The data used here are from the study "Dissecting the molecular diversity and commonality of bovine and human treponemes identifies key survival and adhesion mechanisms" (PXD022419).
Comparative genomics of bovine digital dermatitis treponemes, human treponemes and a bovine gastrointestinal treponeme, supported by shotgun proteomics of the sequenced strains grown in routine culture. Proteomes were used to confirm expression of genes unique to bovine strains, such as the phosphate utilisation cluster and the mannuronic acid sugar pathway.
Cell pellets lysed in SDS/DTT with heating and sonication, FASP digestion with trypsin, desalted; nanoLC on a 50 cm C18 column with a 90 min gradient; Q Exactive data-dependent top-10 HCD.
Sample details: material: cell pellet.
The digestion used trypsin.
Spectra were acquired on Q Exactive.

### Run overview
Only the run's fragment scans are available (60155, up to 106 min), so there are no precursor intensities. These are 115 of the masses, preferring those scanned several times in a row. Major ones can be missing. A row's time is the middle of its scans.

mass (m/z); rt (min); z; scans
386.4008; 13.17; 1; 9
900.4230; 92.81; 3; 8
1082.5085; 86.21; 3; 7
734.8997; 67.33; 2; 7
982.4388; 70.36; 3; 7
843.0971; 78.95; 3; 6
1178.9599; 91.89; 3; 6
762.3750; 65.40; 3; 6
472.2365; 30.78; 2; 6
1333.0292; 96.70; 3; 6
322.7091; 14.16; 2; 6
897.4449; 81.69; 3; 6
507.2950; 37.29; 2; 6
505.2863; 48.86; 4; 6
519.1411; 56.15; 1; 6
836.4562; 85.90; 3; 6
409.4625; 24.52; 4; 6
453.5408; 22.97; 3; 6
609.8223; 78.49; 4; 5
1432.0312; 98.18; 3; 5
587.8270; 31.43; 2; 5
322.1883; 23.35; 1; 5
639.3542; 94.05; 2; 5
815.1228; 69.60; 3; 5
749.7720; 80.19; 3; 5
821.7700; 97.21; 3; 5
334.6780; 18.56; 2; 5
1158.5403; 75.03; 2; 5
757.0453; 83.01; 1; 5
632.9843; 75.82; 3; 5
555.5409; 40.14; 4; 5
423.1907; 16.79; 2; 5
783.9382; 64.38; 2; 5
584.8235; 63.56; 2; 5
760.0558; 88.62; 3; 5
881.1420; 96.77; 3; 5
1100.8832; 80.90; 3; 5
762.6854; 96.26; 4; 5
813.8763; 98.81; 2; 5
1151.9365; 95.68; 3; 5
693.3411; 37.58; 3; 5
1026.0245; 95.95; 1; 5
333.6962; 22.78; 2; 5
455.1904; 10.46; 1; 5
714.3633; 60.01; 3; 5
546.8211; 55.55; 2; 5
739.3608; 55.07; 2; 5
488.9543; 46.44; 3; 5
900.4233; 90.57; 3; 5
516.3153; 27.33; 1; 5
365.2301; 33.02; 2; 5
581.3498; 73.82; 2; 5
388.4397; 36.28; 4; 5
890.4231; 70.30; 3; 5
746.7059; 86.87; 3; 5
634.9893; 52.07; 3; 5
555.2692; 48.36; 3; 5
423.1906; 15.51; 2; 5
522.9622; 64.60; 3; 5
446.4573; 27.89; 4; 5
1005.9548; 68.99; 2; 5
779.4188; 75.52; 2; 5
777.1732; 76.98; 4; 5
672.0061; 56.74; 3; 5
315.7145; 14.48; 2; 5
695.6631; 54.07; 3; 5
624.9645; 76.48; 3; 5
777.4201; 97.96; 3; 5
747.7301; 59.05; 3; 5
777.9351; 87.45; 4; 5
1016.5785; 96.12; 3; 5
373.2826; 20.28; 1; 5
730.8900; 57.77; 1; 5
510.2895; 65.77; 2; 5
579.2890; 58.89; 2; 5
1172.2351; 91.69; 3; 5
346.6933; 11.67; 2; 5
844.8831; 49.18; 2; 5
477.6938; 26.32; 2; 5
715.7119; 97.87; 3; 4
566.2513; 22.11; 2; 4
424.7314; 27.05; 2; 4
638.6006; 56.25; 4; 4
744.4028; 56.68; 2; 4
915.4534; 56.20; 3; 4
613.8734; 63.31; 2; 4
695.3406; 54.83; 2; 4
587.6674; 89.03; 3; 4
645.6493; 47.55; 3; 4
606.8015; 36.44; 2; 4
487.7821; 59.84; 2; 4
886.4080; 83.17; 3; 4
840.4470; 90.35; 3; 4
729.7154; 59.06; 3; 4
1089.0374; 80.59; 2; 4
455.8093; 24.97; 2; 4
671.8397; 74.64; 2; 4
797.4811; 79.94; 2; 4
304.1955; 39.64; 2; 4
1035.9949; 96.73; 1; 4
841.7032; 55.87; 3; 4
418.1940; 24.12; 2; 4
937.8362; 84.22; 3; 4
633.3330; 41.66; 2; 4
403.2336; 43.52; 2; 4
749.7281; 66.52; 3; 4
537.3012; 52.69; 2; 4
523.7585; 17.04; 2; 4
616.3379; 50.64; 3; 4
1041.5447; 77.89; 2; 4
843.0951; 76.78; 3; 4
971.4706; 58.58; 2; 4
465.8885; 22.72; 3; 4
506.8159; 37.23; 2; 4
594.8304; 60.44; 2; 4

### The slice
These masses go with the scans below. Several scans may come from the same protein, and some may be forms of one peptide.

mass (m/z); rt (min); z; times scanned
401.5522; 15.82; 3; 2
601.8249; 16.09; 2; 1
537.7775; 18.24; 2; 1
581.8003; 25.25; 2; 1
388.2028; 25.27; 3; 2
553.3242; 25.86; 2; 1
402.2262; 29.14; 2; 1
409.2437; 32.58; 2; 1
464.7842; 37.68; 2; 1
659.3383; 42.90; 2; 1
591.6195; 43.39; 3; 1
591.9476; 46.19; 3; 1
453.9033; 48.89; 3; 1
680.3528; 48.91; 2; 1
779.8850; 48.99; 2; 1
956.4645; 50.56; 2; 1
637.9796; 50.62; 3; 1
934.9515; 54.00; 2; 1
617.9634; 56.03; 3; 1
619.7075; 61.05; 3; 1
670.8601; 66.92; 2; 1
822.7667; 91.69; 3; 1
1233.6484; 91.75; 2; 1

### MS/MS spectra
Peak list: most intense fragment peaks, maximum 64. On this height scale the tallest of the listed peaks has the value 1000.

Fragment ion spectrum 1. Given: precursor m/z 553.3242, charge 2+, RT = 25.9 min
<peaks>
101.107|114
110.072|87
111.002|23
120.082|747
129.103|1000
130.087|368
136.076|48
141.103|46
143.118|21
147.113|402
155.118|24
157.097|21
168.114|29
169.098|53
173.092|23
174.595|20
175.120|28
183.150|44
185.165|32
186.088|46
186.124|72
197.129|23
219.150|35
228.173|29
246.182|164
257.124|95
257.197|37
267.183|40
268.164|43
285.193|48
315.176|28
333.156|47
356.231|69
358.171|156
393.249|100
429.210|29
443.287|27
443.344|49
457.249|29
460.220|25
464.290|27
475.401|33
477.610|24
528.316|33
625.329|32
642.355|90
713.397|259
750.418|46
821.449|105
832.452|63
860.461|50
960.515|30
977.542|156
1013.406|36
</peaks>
Peak labels:
101.11 a1
120.08 imm(F)
129.10 y1-H2O
130.09 y1-NH3
147.11 y1
157.10 int GV
168.11 b2-H2O
169.10 b2-NH3
173.09 int AT
186.09 int AN
186.12 b2
228.17 y2-H2O
246.18 y2
257.12 int ANA
257.20 a3
267.18 b3-H2O
268.16 b3-NH3
285.19 b3
333.16 int NAF
356.23 b4
358.17 int ATAN
393.25 y3
464.29 y4
528.32 b6
625.33 b7-NH3
642.36 b7
713.40 b8
750.42 y7
821.45 y8
860.46 b9
960.52 y10-NH3
977.54 y10
Assignment: KGVATANAFVK
Conf.: firm, 99%
Close rivals: none
From: Methyl-accepting chemotaxis protein (FUT82_12410, A0AAE6IUZ8, Treponema phagedenis)

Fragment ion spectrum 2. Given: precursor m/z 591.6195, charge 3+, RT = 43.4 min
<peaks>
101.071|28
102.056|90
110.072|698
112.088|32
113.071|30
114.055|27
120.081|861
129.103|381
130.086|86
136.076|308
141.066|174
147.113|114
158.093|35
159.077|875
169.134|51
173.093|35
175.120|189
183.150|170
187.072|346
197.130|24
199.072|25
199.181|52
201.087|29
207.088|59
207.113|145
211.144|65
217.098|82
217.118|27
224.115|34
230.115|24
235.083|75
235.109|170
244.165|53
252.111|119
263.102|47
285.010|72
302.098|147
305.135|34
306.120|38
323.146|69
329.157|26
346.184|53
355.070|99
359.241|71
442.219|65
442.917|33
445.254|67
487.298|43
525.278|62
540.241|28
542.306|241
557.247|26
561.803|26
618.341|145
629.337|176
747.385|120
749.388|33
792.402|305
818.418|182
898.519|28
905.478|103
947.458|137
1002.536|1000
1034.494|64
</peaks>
Peak labels:
110.07 imm(H)
112.09 imm(R-NH3)
120.08 imm(F)
136.08 imm(Y)
158.09 y1-NH3
159.08 a2
169.13 int PV-CO
175.12 y1
183.15 int PI-CO
187.07 b2
197.13 int PV
211.14 int PI
224.12 int NH-CO
252.11 int NH
263.10 int DF
302.10 b3
323.15 int ANH
329.16 y3-NH3
346.18 y3
445.25 y4
525.28 y5-NH3
542.31 y5
629.34 y6
792.40 y7
905.48 y8
1002.54 y9
Assignment: DADFANHPIYSPVNGR
Conf.: firm, 99%
Close rivals: none
From: Methyl-accepting chemotaxis protein (FUT82_12410, A0AAE6IUZ8, Treponema phagedenis)
Another precursor seems to contribute: FSEAEMQALR (2+, m/z 591.29): b2 235.11, y3 359.24, y4 487.30, y5 618.34, y6 747.39, y7 818.42, y8 947.46, y9 1034.49

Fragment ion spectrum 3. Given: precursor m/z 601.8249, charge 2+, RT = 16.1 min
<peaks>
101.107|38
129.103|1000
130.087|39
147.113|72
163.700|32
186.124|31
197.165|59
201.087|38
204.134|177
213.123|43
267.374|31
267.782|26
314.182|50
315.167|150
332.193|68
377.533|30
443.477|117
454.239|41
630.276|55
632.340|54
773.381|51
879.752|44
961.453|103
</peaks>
Peak labels:
101.11 a1
129.10 y1-H2O
130.09 y1-NH3
147.11 y1
186.12 y2-H2O
204.13 y2
314.18 y3-H2O
315.17 y3-NH3
332.19 y3
632.34 y6
961.45 y9
Assignment: KLAEESNVQGK
Conf.: firm, 99%
Close rivals: none
From: Methyl-accepting chemotaxis protein (FUT82_12410, A0AAE6IUZ8, Treponema phagedenis)

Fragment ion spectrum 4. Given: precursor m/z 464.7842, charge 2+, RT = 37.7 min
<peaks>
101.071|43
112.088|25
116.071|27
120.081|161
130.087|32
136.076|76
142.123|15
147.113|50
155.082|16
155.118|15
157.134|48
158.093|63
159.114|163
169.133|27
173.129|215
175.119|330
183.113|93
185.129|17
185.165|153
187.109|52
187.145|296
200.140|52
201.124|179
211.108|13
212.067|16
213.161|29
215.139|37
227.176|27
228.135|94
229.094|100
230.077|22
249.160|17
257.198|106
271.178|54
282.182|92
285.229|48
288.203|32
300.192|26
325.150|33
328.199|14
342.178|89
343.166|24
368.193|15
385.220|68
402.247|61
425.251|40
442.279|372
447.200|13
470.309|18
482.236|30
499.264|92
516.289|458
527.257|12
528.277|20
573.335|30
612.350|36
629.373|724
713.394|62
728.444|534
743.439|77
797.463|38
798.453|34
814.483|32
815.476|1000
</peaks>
Peak labels:
112.09 imm(R-NH3)
158.09 y1-NH3
159.11 int SV-CO
173.13 a2
175.12 y1
183.11 b2-H2O
185.17 int VI-CO
187.11 int SV
200.14 int IN-CO
201.12 b2
213.16 int VI
228.14 int IN
229.09 int NN
271.18 y2-NH3
282.18 b3-H2O
288.20 y2
300.19 b3
342.18 int INN
385.22 y3-NH3
402.25 y3
499.26 y4-NH3
516.29 y4
612.35 y5-NH3
629.37 y5
728.44 y6
797.46 y7-H2O
798.45 y7-NH3
815.48 y7
Assignment: ISVINNIR
Conf.: firm, 99%
Close rivals: none
From: Methyl-accepting chemotaxis protein (FUT82_12410, A0AAE6IUZ8, Treponema phagedenis)

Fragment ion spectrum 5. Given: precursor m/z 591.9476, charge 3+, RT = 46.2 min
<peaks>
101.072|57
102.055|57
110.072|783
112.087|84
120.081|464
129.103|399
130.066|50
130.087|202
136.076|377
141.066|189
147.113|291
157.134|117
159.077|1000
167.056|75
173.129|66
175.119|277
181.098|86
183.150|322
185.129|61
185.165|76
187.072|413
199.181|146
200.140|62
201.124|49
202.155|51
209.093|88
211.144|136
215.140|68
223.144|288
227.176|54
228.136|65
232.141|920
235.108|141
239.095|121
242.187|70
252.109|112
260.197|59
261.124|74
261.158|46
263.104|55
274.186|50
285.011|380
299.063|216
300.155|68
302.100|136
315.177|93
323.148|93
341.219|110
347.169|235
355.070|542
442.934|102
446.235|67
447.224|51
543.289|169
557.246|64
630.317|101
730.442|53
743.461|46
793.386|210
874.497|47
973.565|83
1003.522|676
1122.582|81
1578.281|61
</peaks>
Relative to scan 2, this peptide measures about 0.98 Da heavier. Recurring here: that scan's b2, b3 and y1. Shifted by that mass: that scan's y3 to 347.17, y4 to 446.24, y5 to 543.29, y6 to 630.32, y7 to 793.39.
Peak labels:
110.07 imm(H)
112.09 imm(R-NH3)
120.08 imm(F)
136.08 imm(Y)
159.08 a2
175.12 y1
183.15 int PI-CO
187.07 b2
211.14 int PI
232.14 y2
235.11 int DF-CO
252.11 int NH
263.10 int DF
302.10 b3
323.15 int ANH
347.17 y3
446.24 y4
447.22 int YSPV
543.29 y5
630.32 y6
793.39 y7
1003.52 y9
1122.58 y10-H2O
Assignment: DADFANHPIYSPVN[Deamidated]GR
Conf.: firm, 99%
Close rivals: none
From: Methyl-accepting chemotaxis protein (FUT82_12410, A0AAE6IUZ8, Treponema phagedenis)

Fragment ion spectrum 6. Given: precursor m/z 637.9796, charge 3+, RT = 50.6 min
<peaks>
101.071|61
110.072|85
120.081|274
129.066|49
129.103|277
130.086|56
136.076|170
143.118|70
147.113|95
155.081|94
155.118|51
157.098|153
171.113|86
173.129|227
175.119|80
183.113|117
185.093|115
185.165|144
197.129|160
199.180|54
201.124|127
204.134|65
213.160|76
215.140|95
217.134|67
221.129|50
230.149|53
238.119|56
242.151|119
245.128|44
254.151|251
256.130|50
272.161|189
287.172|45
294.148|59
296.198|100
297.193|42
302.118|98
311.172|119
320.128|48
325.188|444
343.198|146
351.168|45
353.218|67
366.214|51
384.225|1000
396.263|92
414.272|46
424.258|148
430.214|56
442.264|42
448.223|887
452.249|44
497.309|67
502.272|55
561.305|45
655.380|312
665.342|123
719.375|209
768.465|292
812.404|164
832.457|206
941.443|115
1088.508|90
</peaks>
Peak labels:
101.07 imm(Q)
120.08 imm(F)
129.10 y1-H2O
130.09 y1-NH3
147.11 y1
185.17 a2
204.13 y2
213.16 b2
452.25 y4
Assignment: VIEDVTSASTQAEETFGK
Conf.: tentative, 60%
Close rivals: something else - tentative, 40%
From: Methyl-accepting chemotaxis protein (FUT82_12410, A0AAE6IUZ8, Treponema phagedenis), if the peptide is right
Another precursor seems to contribute: AGLTVIGTLPGM[Oxidation]K (2+, m/z 637.37): b2 129.07, b3 242.15, y2 294.15, b4 343.20, y3 351.17, b5 442.26, y4 448.22, y5 561.31, y7 719.38, y8 832.46

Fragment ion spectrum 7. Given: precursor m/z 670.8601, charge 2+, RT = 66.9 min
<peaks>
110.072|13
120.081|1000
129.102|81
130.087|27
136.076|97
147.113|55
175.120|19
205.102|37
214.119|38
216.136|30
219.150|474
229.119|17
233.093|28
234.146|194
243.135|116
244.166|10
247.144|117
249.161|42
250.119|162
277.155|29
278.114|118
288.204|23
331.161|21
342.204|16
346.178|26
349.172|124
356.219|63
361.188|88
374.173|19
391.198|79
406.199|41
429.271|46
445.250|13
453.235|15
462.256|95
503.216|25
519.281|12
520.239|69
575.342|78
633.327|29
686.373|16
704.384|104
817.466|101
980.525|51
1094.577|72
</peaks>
Peak labels:
120.08 imm(F)
129.10 y1-H2O
130.09 y1-NH3
136.08 imm(Y)
147.11 y1
214.12 int VN
216.14 y2-H2O
219.15 a2
229.12 int LD
234.15 y2
243.14 int IE
247.14 b2
249.16 int YI-CO
250.12 int NY-CO
277.16 int YI
278.11 int NY
331.16 y3-H2O
342.20 int LLD
349.17 y3
356.22 int IEL
361.19 b3
391.20 int NYI
406.20 int YIE
462.26 y4
519.28 int YIEL
520.24 int NYIE
575.34 y5
686.37 y6-H2O
704.38 y6
817.47 y7
980.53 y8
1094.58 y9
Assignment: FVNYIELLDSK
Conf.: firm, 99%
Close rivals: none
From: Methyl-accepting chemotaxis protein (FUT82_12410, A0AAE6IUZ8, Treponema phagedenis)

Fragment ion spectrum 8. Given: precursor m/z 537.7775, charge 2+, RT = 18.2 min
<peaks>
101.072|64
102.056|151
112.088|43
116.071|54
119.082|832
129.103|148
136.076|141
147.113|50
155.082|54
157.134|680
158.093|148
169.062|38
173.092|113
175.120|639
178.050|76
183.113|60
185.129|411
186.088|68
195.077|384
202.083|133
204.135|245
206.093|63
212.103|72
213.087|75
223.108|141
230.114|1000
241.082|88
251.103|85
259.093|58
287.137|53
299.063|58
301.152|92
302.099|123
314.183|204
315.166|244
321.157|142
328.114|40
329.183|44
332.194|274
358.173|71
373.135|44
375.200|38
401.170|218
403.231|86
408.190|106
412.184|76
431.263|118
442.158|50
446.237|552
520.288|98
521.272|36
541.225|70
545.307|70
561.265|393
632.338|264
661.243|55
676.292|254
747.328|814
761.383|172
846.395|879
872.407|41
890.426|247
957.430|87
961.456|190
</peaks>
Against scan 3, this peptide measures about 128.09 Da lighter. Recurring here: that scan's y1, y2, y3, y6 and y9.
Peak labels:
101.07 imm(Q)
102.06 imm(E)
129.10 y1-H2O
147.11 y1
157.13 a2
185.13 b2
204.14 y2
301.15 int SNV
314.18 y3-H2O
315.17 y3-NH3
332.19 y3
431.26 y4
545.31 y5
632.34 y6
761.38 y7
872.41 y8-H2O
890.43 y8
961.46 y9
Assignment: LAEESNVQGK
Conf.: firm, 99%
Close rivals: none
From: Methyl-accepting chemotaxis protein (FUT82_12410, A0AAE6IUZ8, Treponema phagedenis)
Another precursor seems to contribute: TQVADDAAER (2+, m/z 538.26): y1 175.12, b2 230.11, b3 329.18, y3 375.20, y4 446.24, y5 561.27, y6 676.29, y7 747.33, y8 846.40

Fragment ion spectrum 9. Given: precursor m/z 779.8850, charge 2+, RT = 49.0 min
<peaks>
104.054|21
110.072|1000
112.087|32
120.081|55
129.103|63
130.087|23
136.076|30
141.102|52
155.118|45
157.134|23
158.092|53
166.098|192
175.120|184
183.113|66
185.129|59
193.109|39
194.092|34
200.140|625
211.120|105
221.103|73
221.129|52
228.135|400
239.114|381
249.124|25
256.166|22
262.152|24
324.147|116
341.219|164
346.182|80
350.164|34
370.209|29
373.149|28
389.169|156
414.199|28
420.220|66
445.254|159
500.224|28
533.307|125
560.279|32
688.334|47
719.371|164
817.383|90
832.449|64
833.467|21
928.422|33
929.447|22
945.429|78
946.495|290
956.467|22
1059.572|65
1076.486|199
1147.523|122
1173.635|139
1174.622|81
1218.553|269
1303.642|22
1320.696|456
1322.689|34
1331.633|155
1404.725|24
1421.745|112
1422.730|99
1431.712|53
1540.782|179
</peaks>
Peak labels:
104.05 imm(M)
112.09 imm(R-NH3)
158.09 y1-NH3
175.12 y1
200.14 a2
228.14 b2
256.17 int LAA
341.22 b3
346.18 y3
445.25 y4
560.28 y5
688.33 y6
817.38 y7
928.42 y8-NH3
945.43 y8
1076.49 y9
1147.52 y10
1218.55 y11
1331.63 y12
Assignment: NILAAMQEQDVGNR
Conf.: firm, 99%
Close rivals: none
From: Methyl-accepting chemotaxis protein (FUT82_12410, A0AAE6IUZ8, Treponema phagedenis)
Another precursor seems to contribute: HTFNINLGEIGTSR (2+, m/z 779.91): b2 239.11, y2 262.15, y4 420.22, b4 500.22, y5 533.31, y7 719.37, y8 832.45, y9 946.50, y12 1320.70, y13 1421.75

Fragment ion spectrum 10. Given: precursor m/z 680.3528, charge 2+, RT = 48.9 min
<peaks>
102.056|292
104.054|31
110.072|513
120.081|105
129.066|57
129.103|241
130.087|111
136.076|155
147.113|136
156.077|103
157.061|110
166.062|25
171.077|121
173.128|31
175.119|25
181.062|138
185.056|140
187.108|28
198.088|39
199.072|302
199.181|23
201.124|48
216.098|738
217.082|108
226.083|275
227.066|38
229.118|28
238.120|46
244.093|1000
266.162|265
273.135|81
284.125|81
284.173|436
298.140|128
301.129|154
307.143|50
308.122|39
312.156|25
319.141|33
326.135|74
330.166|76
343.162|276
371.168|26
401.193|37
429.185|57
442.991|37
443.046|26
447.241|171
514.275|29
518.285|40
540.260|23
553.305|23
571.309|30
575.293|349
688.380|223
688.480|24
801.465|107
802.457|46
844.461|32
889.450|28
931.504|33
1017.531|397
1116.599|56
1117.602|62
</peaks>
Peak labels:
102.06 imm(E)
110.07 imm(H)
129.07 int GA
129.10 y1-H2O
130.09 y1-NH3
136.08 imm(Y)
147.11 y1
187.11 int VS
199.07 int SE-H2O
201.12 int EV-CO
216.10 a2
217.08 int SE
226.08 b2-H2O
227.07 b2-NH3
229.12 int EV
244.09 b2
266.16 y2-H2O
273.14 int YH-CO
284.17 y2
301.13 int YH
312.16 int SEL-H2O
326.14 b3-NH3
330.17 int SEL
343.16 b3
447.24 y3
575.29 y5
688.38 y6
801.47 y7
1017.53 y9
1116.60 y10
1117.60 y10 isotope
Assignment: NEVSELLGAYHK
Conf.: firm, 99%
Close rivals: none
From: Methyl-accepting chemotaxis protein (FUT82_12410, A0AAE6IUZ8, Treponema phagedenis)

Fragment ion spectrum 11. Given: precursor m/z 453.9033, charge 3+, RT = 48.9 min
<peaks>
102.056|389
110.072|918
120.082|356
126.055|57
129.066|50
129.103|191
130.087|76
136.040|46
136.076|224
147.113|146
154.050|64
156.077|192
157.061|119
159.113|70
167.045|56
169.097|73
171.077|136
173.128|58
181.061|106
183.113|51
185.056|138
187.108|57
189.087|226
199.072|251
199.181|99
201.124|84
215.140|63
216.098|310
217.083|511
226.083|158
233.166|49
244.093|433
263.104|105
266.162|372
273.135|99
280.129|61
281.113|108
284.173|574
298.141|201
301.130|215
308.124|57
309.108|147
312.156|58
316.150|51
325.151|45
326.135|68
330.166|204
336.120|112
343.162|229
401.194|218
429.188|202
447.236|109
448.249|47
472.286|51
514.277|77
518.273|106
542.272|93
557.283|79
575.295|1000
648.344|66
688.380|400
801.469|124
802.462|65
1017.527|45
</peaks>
The same neutral mass as scan 10, in a different charge state and at about the same time. Recurring here: scan 10's b2, b3, y1, y2, y3, y5, y6 and y7.
Peak labels:
102.06 imm(E)
110.07 imm(H)
129.07 int GA
129.10 y1-H2O
130.09 y1-NH3
136.08 imm(Y)
147.11 y1
159.11 int VS-CO
169.10 int VS-H2O
187.11 int VS
189.09 int SE-CO
199.07 int SE-H2O
216.10 a2
217.08 int SE
226.08 b2-H2O
244.09 b2
266.16 y2-H2O
273.14 int YH-CO
284.17 y2
298.14 int EVS-H2O
301.13 int YH
312.16 int SEL-H2O
316.15 int EVS
325.15 b3-H2O
326.14 b3-NH3
330.17 int SEL
343.16 b3
429.19 int GAYH
447.24 y3
518.27 y4
575.30 y5
688.38 y6
801.47 y7
Assignment: NEVSELLGAYHK
Conf.: firm, 99%
Close rivals: none
From: Methyl-accepting chemotaxis protein (FUT82_12410, A0AAE6IUZ8, Treponema phagedenis)

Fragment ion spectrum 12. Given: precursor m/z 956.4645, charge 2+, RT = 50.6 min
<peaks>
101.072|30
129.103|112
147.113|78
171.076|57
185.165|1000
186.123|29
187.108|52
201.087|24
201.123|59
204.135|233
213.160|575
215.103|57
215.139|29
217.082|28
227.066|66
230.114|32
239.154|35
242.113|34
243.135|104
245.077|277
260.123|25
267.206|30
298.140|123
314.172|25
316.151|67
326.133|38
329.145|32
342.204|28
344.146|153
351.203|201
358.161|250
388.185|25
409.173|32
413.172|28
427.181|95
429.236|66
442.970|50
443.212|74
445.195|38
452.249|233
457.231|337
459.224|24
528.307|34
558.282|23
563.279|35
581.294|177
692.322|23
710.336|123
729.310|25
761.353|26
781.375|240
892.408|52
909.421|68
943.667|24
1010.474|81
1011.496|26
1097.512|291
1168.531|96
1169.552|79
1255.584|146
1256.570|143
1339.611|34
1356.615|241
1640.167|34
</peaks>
Peak labels:
101.07 imm(Q)
129.10 y1-H2O
147.11 y1
185.17 a2
186.12 y2-H2O
187.11 y2-NH3
201.09 int AE
201.12 int VT
204.14 y2
213.16 b2
215.10 int DV
215.14 int IE-CO
217.08 int ED-CO
227.07 int ED-H2O
230.11 int TQ
242.11 int TSA-H2O
243.14 int IE
245.08 int ED
260.12 int TSA
298.14 int DVT-H2O
316.15 int DVT
326.13 int EDV-H2O
329.15 int QAE
342.20 b3
344.15 int EDV
351.20 y3
358.16 int IED
388.19 int ASTQ
429.24 a4
445.20 int EDVT
452.25 y4
457.23 b4
563.28 y5-H2O
581.29 y5
692.32 y6-H2O
710.34 y6
781.38 y7
892.41 y8-NH3
909.42 y8
1010.47 y9
1097.51 y10
1255.58 y12
1339.61 y13-NH3
1356.62 y13
Assignment: VIEDVTSASTQAEETFGK
Conf.: firm, 99%
Close rivals: none
From: Methyl-accepting chemotaxis protein (FUT82_12410, A0AAE6IUZ8, Treponema phagedenis)

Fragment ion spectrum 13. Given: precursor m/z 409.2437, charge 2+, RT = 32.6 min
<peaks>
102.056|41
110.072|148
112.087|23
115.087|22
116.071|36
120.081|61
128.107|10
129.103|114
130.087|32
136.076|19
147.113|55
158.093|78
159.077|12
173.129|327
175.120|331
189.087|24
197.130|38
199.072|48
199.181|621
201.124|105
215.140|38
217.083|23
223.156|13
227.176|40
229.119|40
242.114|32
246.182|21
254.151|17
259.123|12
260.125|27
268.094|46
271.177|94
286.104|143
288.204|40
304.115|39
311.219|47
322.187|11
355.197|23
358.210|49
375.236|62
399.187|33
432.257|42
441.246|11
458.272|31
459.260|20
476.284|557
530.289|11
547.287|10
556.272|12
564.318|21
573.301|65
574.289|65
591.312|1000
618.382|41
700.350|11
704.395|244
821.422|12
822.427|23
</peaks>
Peak labels:
112.09 imm(R-NH3)
158.09 y1-NH3
173.13 int SI-CO
175.12 y1
189.09 int TS
199.07 int DT-H2O
199.18 a2
201.12 int SI
217.08 int DT
227.18 b2
229.12 int ID
271.18 y2-NH3
286.10 int DTS-H2O
288.20 y2
304.12 int DTS
358.21 y3-NH3
375.24 y3
458.27 y4-H2O
459.26 y4-NH3
476.28 y4
573.30 y5-H2O
574.29 y5-NH3
591.31 y5
704.40 y6
Assignment: LIDTSIR
Conf.: firm, 99%
Close rivals: none
From: Methyl-accepting chemotaxis protein (FUT82_12410, A0AAE6IUZ8, Treponema phagedenis)

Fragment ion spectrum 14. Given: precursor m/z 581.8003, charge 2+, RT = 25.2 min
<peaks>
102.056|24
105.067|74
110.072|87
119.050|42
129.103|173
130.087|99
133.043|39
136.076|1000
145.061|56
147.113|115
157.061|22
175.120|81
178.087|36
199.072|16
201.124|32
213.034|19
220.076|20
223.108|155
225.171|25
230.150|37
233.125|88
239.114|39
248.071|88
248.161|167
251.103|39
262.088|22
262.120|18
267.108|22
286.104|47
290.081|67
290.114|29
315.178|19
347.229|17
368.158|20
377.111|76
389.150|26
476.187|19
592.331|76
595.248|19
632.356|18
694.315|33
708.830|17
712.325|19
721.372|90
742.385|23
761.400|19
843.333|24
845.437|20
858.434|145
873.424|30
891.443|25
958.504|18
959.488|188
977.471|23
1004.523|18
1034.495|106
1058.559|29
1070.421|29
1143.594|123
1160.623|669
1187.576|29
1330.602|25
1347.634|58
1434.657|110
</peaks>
Peak labels:
102.06 imm(E)
175.12 y1
632.36 y6
761.40 y7
977.47 y9
1034.50 y10
Assignment: KGSEEMLVGGR
Conf.: good, 90%
Close rivals: none
From: Methyl-accepting chemotaxis protein (FUT82_12410, A0AAE6IUZ8, Treponema phagedenis)
Another precursor seems to contribute: RIQEGASMIR (2+, m/z 580.82): b7 742.39, b8 873.42, y8 891.44, y9 1004.52

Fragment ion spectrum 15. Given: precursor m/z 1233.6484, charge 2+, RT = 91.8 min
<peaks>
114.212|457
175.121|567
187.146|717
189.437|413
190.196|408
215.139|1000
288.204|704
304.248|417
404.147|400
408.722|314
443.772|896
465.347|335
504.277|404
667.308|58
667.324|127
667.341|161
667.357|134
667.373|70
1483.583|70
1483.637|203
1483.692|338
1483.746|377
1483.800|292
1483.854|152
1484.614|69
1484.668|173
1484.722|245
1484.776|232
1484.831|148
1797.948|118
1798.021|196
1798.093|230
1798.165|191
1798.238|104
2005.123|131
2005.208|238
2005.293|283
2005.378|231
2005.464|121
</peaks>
Peak labels:
175.12 y1
187.15 a2
215.14 b2
288.20 y2
504.28 y4
667.34 y5
1483.75 y13
Assignment: TILSNVNQLASDTESLIYSELR
Conf.: good, 90%
Close rivals: none
From: Methyl-accepting chemotaxis protein (FUT82_12410, A0AAE6IUZ8, Treponema phagedenis)

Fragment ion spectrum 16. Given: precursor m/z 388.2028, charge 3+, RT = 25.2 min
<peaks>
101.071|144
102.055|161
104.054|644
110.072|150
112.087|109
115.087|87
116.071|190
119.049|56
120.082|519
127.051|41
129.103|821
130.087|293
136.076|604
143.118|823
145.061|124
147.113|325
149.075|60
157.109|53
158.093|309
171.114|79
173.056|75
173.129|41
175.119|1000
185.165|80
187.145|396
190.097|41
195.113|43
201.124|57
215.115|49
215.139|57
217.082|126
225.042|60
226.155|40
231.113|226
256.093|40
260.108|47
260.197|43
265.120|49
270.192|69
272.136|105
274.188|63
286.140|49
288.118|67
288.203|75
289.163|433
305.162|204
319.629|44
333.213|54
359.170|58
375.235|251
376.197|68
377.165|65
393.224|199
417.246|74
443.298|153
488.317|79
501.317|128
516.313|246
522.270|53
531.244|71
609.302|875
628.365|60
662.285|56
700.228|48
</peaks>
Peak labels:
102.06 imm(E)
104.05 imm(M)
112.09 imm(R-NH3)
157.11 y1-H2O
158.09 y1-NH3
175.12 y1
215.12 y2-NH3
272.14 y3-NH3
289.16 y3
501.32 y5
531.24 b5
662.29 b6
Assignment: KGSEEMLVGGR
Conf.: good, 90%
Close rivals: none
From: Methyl-accepting chemotaxis protein (FUT82_12410, A0AAE6IUZ8, Treponema phagedenis)

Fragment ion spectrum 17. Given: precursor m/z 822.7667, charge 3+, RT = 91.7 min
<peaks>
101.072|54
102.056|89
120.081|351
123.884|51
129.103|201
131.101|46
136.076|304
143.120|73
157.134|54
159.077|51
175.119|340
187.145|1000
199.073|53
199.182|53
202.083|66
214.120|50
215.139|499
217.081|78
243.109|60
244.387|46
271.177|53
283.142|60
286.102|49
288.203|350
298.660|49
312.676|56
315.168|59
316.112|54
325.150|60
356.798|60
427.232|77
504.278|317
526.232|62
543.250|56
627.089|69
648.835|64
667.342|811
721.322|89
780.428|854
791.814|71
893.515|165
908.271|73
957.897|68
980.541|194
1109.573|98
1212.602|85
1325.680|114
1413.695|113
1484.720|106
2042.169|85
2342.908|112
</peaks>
The same neutral mass as scan 15, in a different charge state and at about the same time. Recurring here: that scan's b2, y1, y2, y4 and y5.
Peak labels:
101.07 imm(Q)
102.06 imm(E)
136.08 imm(Y)
159.08 int AS
175.12 y1
187.15 a2
199.07 int DT-H2O
202.08 int SN
214.12 int NV
215.14 b2
217.08 int DT
243.11 int NQ
271.18 y2-NH3
288.20 y2
315.17 int LSN
427.23 int NQLA
504.28 y4
667.34 y5
780.43 y6
893.52 y7
980.54 y8
Assignment: TILSNVNQLASDTESLIYSELR
Conf.: good, 90%
Close rivals: none
From: Methyl-accepting chemotaxis protein (FUT82_12410, A0AAE6IUZ8, Treponema phagedenis)

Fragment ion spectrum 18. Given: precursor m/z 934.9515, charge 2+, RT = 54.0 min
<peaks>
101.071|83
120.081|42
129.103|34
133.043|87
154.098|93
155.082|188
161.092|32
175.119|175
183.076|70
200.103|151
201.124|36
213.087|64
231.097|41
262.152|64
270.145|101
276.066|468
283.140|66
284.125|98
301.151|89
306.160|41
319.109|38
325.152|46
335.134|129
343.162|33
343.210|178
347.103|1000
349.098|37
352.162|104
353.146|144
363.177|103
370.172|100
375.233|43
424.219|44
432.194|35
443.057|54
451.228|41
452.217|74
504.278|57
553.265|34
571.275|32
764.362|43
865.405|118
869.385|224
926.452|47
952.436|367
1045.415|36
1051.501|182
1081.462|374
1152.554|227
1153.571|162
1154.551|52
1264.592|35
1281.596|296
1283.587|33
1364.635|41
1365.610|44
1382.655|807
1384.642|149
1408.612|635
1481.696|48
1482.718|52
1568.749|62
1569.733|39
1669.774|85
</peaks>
Peak labels:
101.07 a1
175.12 y1
183.08 b2-NH3
200.10 b2
201.12 int VT
213.09 int TE-H2O
231.10 int TE
262.15 y2
283.14 b3-H2O
284.13 b3-NH3
301.15 b3
370.17 b4-H2O
375.23 y3
504.28 y4
571.28 b6-NH3
764.36 y6
865.41 y7
926.45 precursor-NH3++
952.44 y8
1051.50 y9
1152.55 y10
1264.59 y11-NH3
1281.60 y11
1364.64 y12-H2O
1365.61 b13
1382.66 y12
1481.70 y13
1568.75 y14
1669.77 y15
Assignment: QATSVTETVSTMEQ[Deamidated]ISR
Conf.: firm, 98%
Close rivals: none
From: Methyl-accepting chemotaxis protein (FUT82_12410, A0AAE6IUZ8, Treponema phagedenis)

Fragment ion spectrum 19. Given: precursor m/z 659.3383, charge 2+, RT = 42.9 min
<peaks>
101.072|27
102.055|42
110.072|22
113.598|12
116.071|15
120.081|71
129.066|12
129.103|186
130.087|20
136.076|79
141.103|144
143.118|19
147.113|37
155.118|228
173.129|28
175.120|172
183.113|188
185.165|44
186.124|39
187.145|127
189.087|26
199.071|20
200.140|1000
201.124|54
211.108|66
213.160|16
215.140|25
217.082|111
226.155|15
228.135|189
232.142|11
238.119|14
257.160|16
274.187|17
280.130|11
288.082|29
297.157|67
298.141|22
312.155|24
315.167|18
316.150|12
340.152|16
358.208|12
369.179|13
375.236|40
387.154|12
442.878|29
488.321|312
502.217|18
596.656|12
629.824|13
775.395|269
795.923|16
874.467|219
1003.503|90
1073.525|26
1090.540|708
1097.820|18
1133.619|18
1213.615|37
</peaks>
Peak labels:
102.06 imm(E)
173.13 int IS-CO
175.12 y1
183.11 int IS-H2O
187.15 int LT-CO
189.09 int SE-CO
199.07 int SE-H2O
200.14 a2
201.12 int IS
211.11 b2-NH3
215.14 int LT
217.08 int SE
228.14 b2
257.16 y2-NH3
274.19 y2
288.08 int DGD
297.16 b3-H2O
298.14 b3-NH3
315.17 b3
316.15 int SEV
358.21 y3-NH3
375.24 y3
387.15 int VDGD
488.32 y4
775.40 y7
874.47 y8
1003.50 y9
1090.54 y10
Assignment: NISEVDGDLTVR
Conf.: firm, 99%
Close rivals: none
From: Methyl-accepting chemotaxis protein (FUT82_12410, A0AAE6IUZ8, Treponema phagedenis)

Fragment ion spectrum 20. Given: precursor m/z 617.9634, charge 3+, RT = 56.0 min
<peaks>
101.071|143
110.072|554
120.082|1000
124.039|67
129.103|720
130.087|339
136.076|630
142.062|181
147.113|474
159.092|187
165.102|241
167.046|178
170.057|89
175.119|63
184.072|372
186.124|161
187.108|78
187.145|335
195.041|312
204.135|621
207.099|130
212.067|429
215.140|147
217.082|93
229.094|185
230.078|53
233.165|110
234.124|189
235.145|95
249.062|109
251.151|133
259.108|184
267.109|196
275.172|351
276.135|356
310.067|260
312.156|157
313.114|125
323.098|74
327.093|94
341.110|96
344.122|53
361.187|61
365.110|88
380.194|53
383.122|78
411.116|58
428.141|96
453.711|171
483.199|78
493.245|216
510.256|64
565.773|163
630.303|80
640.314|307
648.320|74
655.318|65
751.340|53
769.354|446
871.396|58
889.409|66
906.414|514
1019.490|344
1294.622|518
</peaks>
Peak labels:
101.07 imm(Q)
110.07 imm(H)
120.08 imm(F)
129.10 y1-H2O
130.09 y1-NH3
147.11 y1
186.12 y2-H2O
187.11 y2-NH3
187.15 int TI-CO
204.14 y2
212.07 b2-NH3
215.14 int TI
217.08 int DT
229.09 b2
230.08 int ND
251.15 int LH
267.11 int HE
275.17 y3
276.14 int FQ
327.09 b3-NH3
344.12 b3
380.19 int LHE
428.14 b4-NH3
453.71 y8++
493.25 y5
510.26 y9++
565.77 y10-NH3++
640.31 y6
751.34 y7-H2O
769.35 y7
906.41 y8
1019.49 y9
1294.62 y11
Assignment: NNDTIFQLHEFSMAGK
Conf.: firm, 99%
Close rivals: none
From: Methyl-accepting chemotaxis protein (FUT82_12410, A0AAE6IUZ8, Treponema phagedenis)

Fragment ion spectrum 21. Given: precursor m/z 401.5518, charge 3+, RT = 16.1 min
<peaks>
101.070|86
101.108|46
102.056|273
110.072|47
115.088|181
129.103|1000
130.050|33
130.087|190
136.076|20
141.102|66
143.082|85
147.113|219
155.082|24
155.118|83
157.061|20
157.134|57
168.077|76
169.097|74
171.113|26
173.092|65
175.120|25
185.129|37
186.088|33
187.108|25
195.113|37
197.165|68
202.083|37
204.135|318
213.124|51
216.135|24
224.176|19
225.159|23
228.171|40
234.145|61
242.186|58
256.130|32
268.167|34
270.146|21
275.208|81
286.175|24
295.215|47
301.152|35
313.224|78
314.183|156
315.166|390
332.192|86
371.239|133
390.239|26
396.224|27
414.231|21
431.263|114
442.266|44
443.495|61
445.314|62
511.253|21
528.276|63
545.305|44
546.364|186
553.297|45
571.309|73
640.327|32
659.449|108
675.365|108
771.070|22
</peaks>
Same neutral mass as scan 3, at another charge and at about the same time. Recurring here: that scan's y1, y2 and y3.
Peak labels:
101.07 imm(Q)
101.11 a1
102.06 imm(E)
129.10 y1-H2O
130.09 y1-NH3
147.11 y1
187.11 y2-NH3
204.14 y2
213.12 b4-NH3++
216.14 y4++
224.18 b2-H2O
225.16 b2-NH3
242.19 b2
295.22 b3-H2O
301.15 int SNV
313.22 b3
314.18 y3-H2O
315.17 y3-NH3
332.19 y3
414.23 y4-NH3
431.26 y4
442.27 b4
528.28 y5-NH3
545.31 y5
553.30 b5-H2O
571.31 b5
640.33 b6-H2O
Assignment: KLAEESNVQGK
Conf.: firm, 99%
Close rivals: none
From: Methyl-accepting chemotaxis protein (FUT82_12410, A0AAE6IUZ8, Treponema phagedenis)

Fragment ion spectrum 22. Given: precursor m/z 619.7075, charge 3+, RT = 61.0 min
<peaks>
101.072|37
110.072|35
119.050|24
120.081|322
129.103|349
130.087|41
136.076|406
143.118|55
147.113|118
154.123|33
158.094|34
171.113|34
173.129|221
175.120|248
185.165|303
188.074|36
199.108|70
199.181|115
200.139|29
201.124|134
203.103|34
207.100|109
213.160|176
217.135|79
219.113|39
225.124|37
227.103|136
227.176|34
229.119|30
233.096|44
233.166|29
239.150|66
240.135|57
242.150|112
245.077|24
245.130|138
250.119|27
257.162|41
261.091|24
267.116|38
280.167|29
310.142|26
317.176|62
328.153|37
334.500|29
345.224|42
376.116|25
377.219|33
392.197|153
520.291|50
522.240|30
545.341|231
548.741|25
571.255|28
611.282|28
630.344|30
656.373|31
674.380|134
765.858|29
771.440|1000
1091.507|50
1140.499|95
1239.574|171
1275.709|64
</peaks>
Peak labels:
101.07 imm(Q)
120.08 imm(F)
143.12 int VA-CO
158.09 y1-NH3
171.11 int VA
173.13 int TV-CO
175.12 y1
185.17 a2
199.11 int PE-CO
199.18 int LI-CO
201.12 int TV
213.16 b2
217.14 int PF-CO
227.10 int PE
227.18 int LI
242.15 int IQ
245.13 int PF
257.16 y2-NH3
345.22 y3
377.22 y7-H2O++
392.20 int PFF
520.29 int KPFF
545.34 y5
656.37 y6-H2O
674.38 y6
771.44 y7
1275.71 y11
Assignment: VLIQKPFFIPETVAVR
Conf.: good, 90%
Close rivals: none
From: Ion transporter (FUT82_14040, A0A0B7GWK0, Treponema phagedenis)

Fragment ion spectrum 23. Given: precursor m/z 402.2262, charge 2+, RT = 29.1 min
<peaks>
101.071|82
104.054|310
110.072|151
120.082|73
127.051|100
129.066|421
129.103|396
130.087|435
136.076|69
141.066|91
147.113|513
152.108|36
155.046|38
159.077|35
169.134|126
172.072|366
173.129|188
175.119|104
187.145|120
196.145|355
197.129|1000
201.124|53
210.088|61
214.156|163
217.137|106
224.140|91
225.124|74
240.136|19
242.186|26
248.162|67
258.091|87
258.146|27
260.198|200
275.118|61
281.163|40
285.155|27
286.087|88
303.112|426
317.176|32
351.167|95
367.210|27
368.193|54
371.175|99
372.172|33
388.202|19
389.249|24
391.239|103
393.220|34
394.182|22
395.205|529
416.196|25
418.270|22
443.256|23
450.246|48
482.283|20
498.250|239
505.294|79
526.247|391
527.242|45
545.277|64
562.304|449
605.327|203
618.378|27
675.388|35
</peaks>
Peak labels:
101.07 a1
104.05 imm(M)
129.10 y1-H2O
130.09 y1-NH3
147.11 y1
214.16 a2
224.14 b2-H2O
225.12 b2-NH3
242.19 y2-H2O
260.20 y2
281.16 b3-H2O
285.16 int IGN
303.11 int GNM
391.24 y3
393.22 precursor-H2O++
395.21 b4-H2O
416.20 int IGNM
526.25 b5-H2O
545.28 y5-NH3
562.30 y5
675.39 y6
Assignment: QIGNMIK
Conf.: good, 95%
Close rivals: none
From: Methyl-accepting chemotaxis protein (FUT82_12410, A0AAE6IUZ8, Treponema phagedenis)

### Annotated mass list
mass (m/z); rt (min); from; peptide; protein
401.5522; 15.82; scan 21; KLAEESNVQGK; Methyl-accepting chemotaxis protein (A0AAE6IUZ8)
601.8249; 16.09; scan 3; KLAEESNVQGK; Methyl-accepting chemotaxis protein (A0AAE6IUZ8)
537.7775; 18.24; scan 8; LAEESNVQGK; Methyl-accepting chemotaxis protein (A0AAE6IUZ8)
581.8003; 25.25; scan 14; KGSEEMLVGGR; Methyl-accepting chemotaxis protein (A0AAE6IUZ8)
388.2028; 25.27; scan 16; KGSEEMLVGGR; Methyl-accepting chemotaxis protein (A0AAE6IUZ8)
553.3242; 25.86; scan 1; KGVATANAFVK; Methyl-accepting chemotaxis protein (A0AAE6IUZ8)
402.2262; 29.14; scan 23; QIGNMIK; Methyl-accepting chemotaxis protein (A0AAE6IUZ8)
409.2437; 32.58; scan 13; LIDTSIR; Methyl-accepting chemotaxis protein (A0AAE6IUZ8)
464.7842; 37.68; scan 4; ISVINNIR; Methyl-accepting chemotaxis protein (A0AAE6IUZ8)
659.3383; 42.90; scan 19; NISEVDGDLTVR; Methyl-accepting chemotaxis protein (A0AAE6IUZ8)
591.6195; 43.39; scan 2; DADFANHPIYSPVNGR; Methyl-accepting chemotaxis protein (A0AAE6IUZ8)
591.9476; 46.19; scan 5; DADFANHPIYSPVN[Deamidated]GR; Methyl-accepting chemotaxis protein (A0AAE6IUZ8)
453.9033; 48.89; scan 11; NEVSELLGAYHK; Methyl-accepting chemotaxis protein (A0AAE6IUZ8)
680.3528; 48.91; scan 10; NEVSELLGAYHK; Methyl-accepting chemotaxis protein (A0AAE6IUZ8)
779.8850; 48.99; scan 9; NILAAMQEQDVGNR; Methyl-accepting chemotaxis protein (A0AAE6IUZ8)
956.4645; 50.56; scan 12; VIEDVTSASTQAEETFGK; Methyl-accepting chemotaxis protein (A0AAE6IUZ8)
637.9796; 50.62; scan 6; VIEDVTSASTQAEETFGK (uncertain); Methyl-accepting chemotaxis protein (A0AAE6IUZ8), if the peptide is right
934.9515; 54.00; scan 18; QATSVTETVSTMEQ[Deamidated]ISR; Methyl-accepting chemotaxis protein (A0AAE6IUZ8)
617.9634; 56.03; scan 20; NNDTIFQLHEFSMAGK; Methyl-accepting chemotaxis protein (A0AAE6IUZ8)
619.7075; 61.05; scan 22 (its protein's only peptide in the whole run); VLIQKPFFIPETVAVR; Ion transporter (A0A0B7GWK0) (rests on one peptide)
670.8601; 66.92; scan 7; FVNYIELLDSK; Methyl-accepting chemotaxis protein (A0AAE6IUZ8)
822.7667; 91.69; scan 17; TILSNVNQLASDTESLIYSELR; Methyl-accepting chemotaxis protein (A0AAE6IUZ8)
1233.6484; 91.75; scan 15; TILSNVNQLASDTESLIYSELR; Methyl-accepting chemotaxis protein (A0AAE6IUZ8)

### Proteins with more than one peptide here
- Scans 1, 2, 3, 4, 5, 7, 8, 9, 10, 11, 12, 13, 14, 15, 16, 17, 18, 19, 20, 21 and 23: 16 peptides of Methyl-accepting chemotaxis protein (FUT82_12410, A0AAE6IUZ8, Treponema phagedenis). These scans cover residues 4-11, 67-88, 99-105, 129-155, 283-294, 373-384, 456-472, 512-538, 591-608, 613-630, 644-657 and 675-685 of its 745 residues. Scan 6 may belong here too.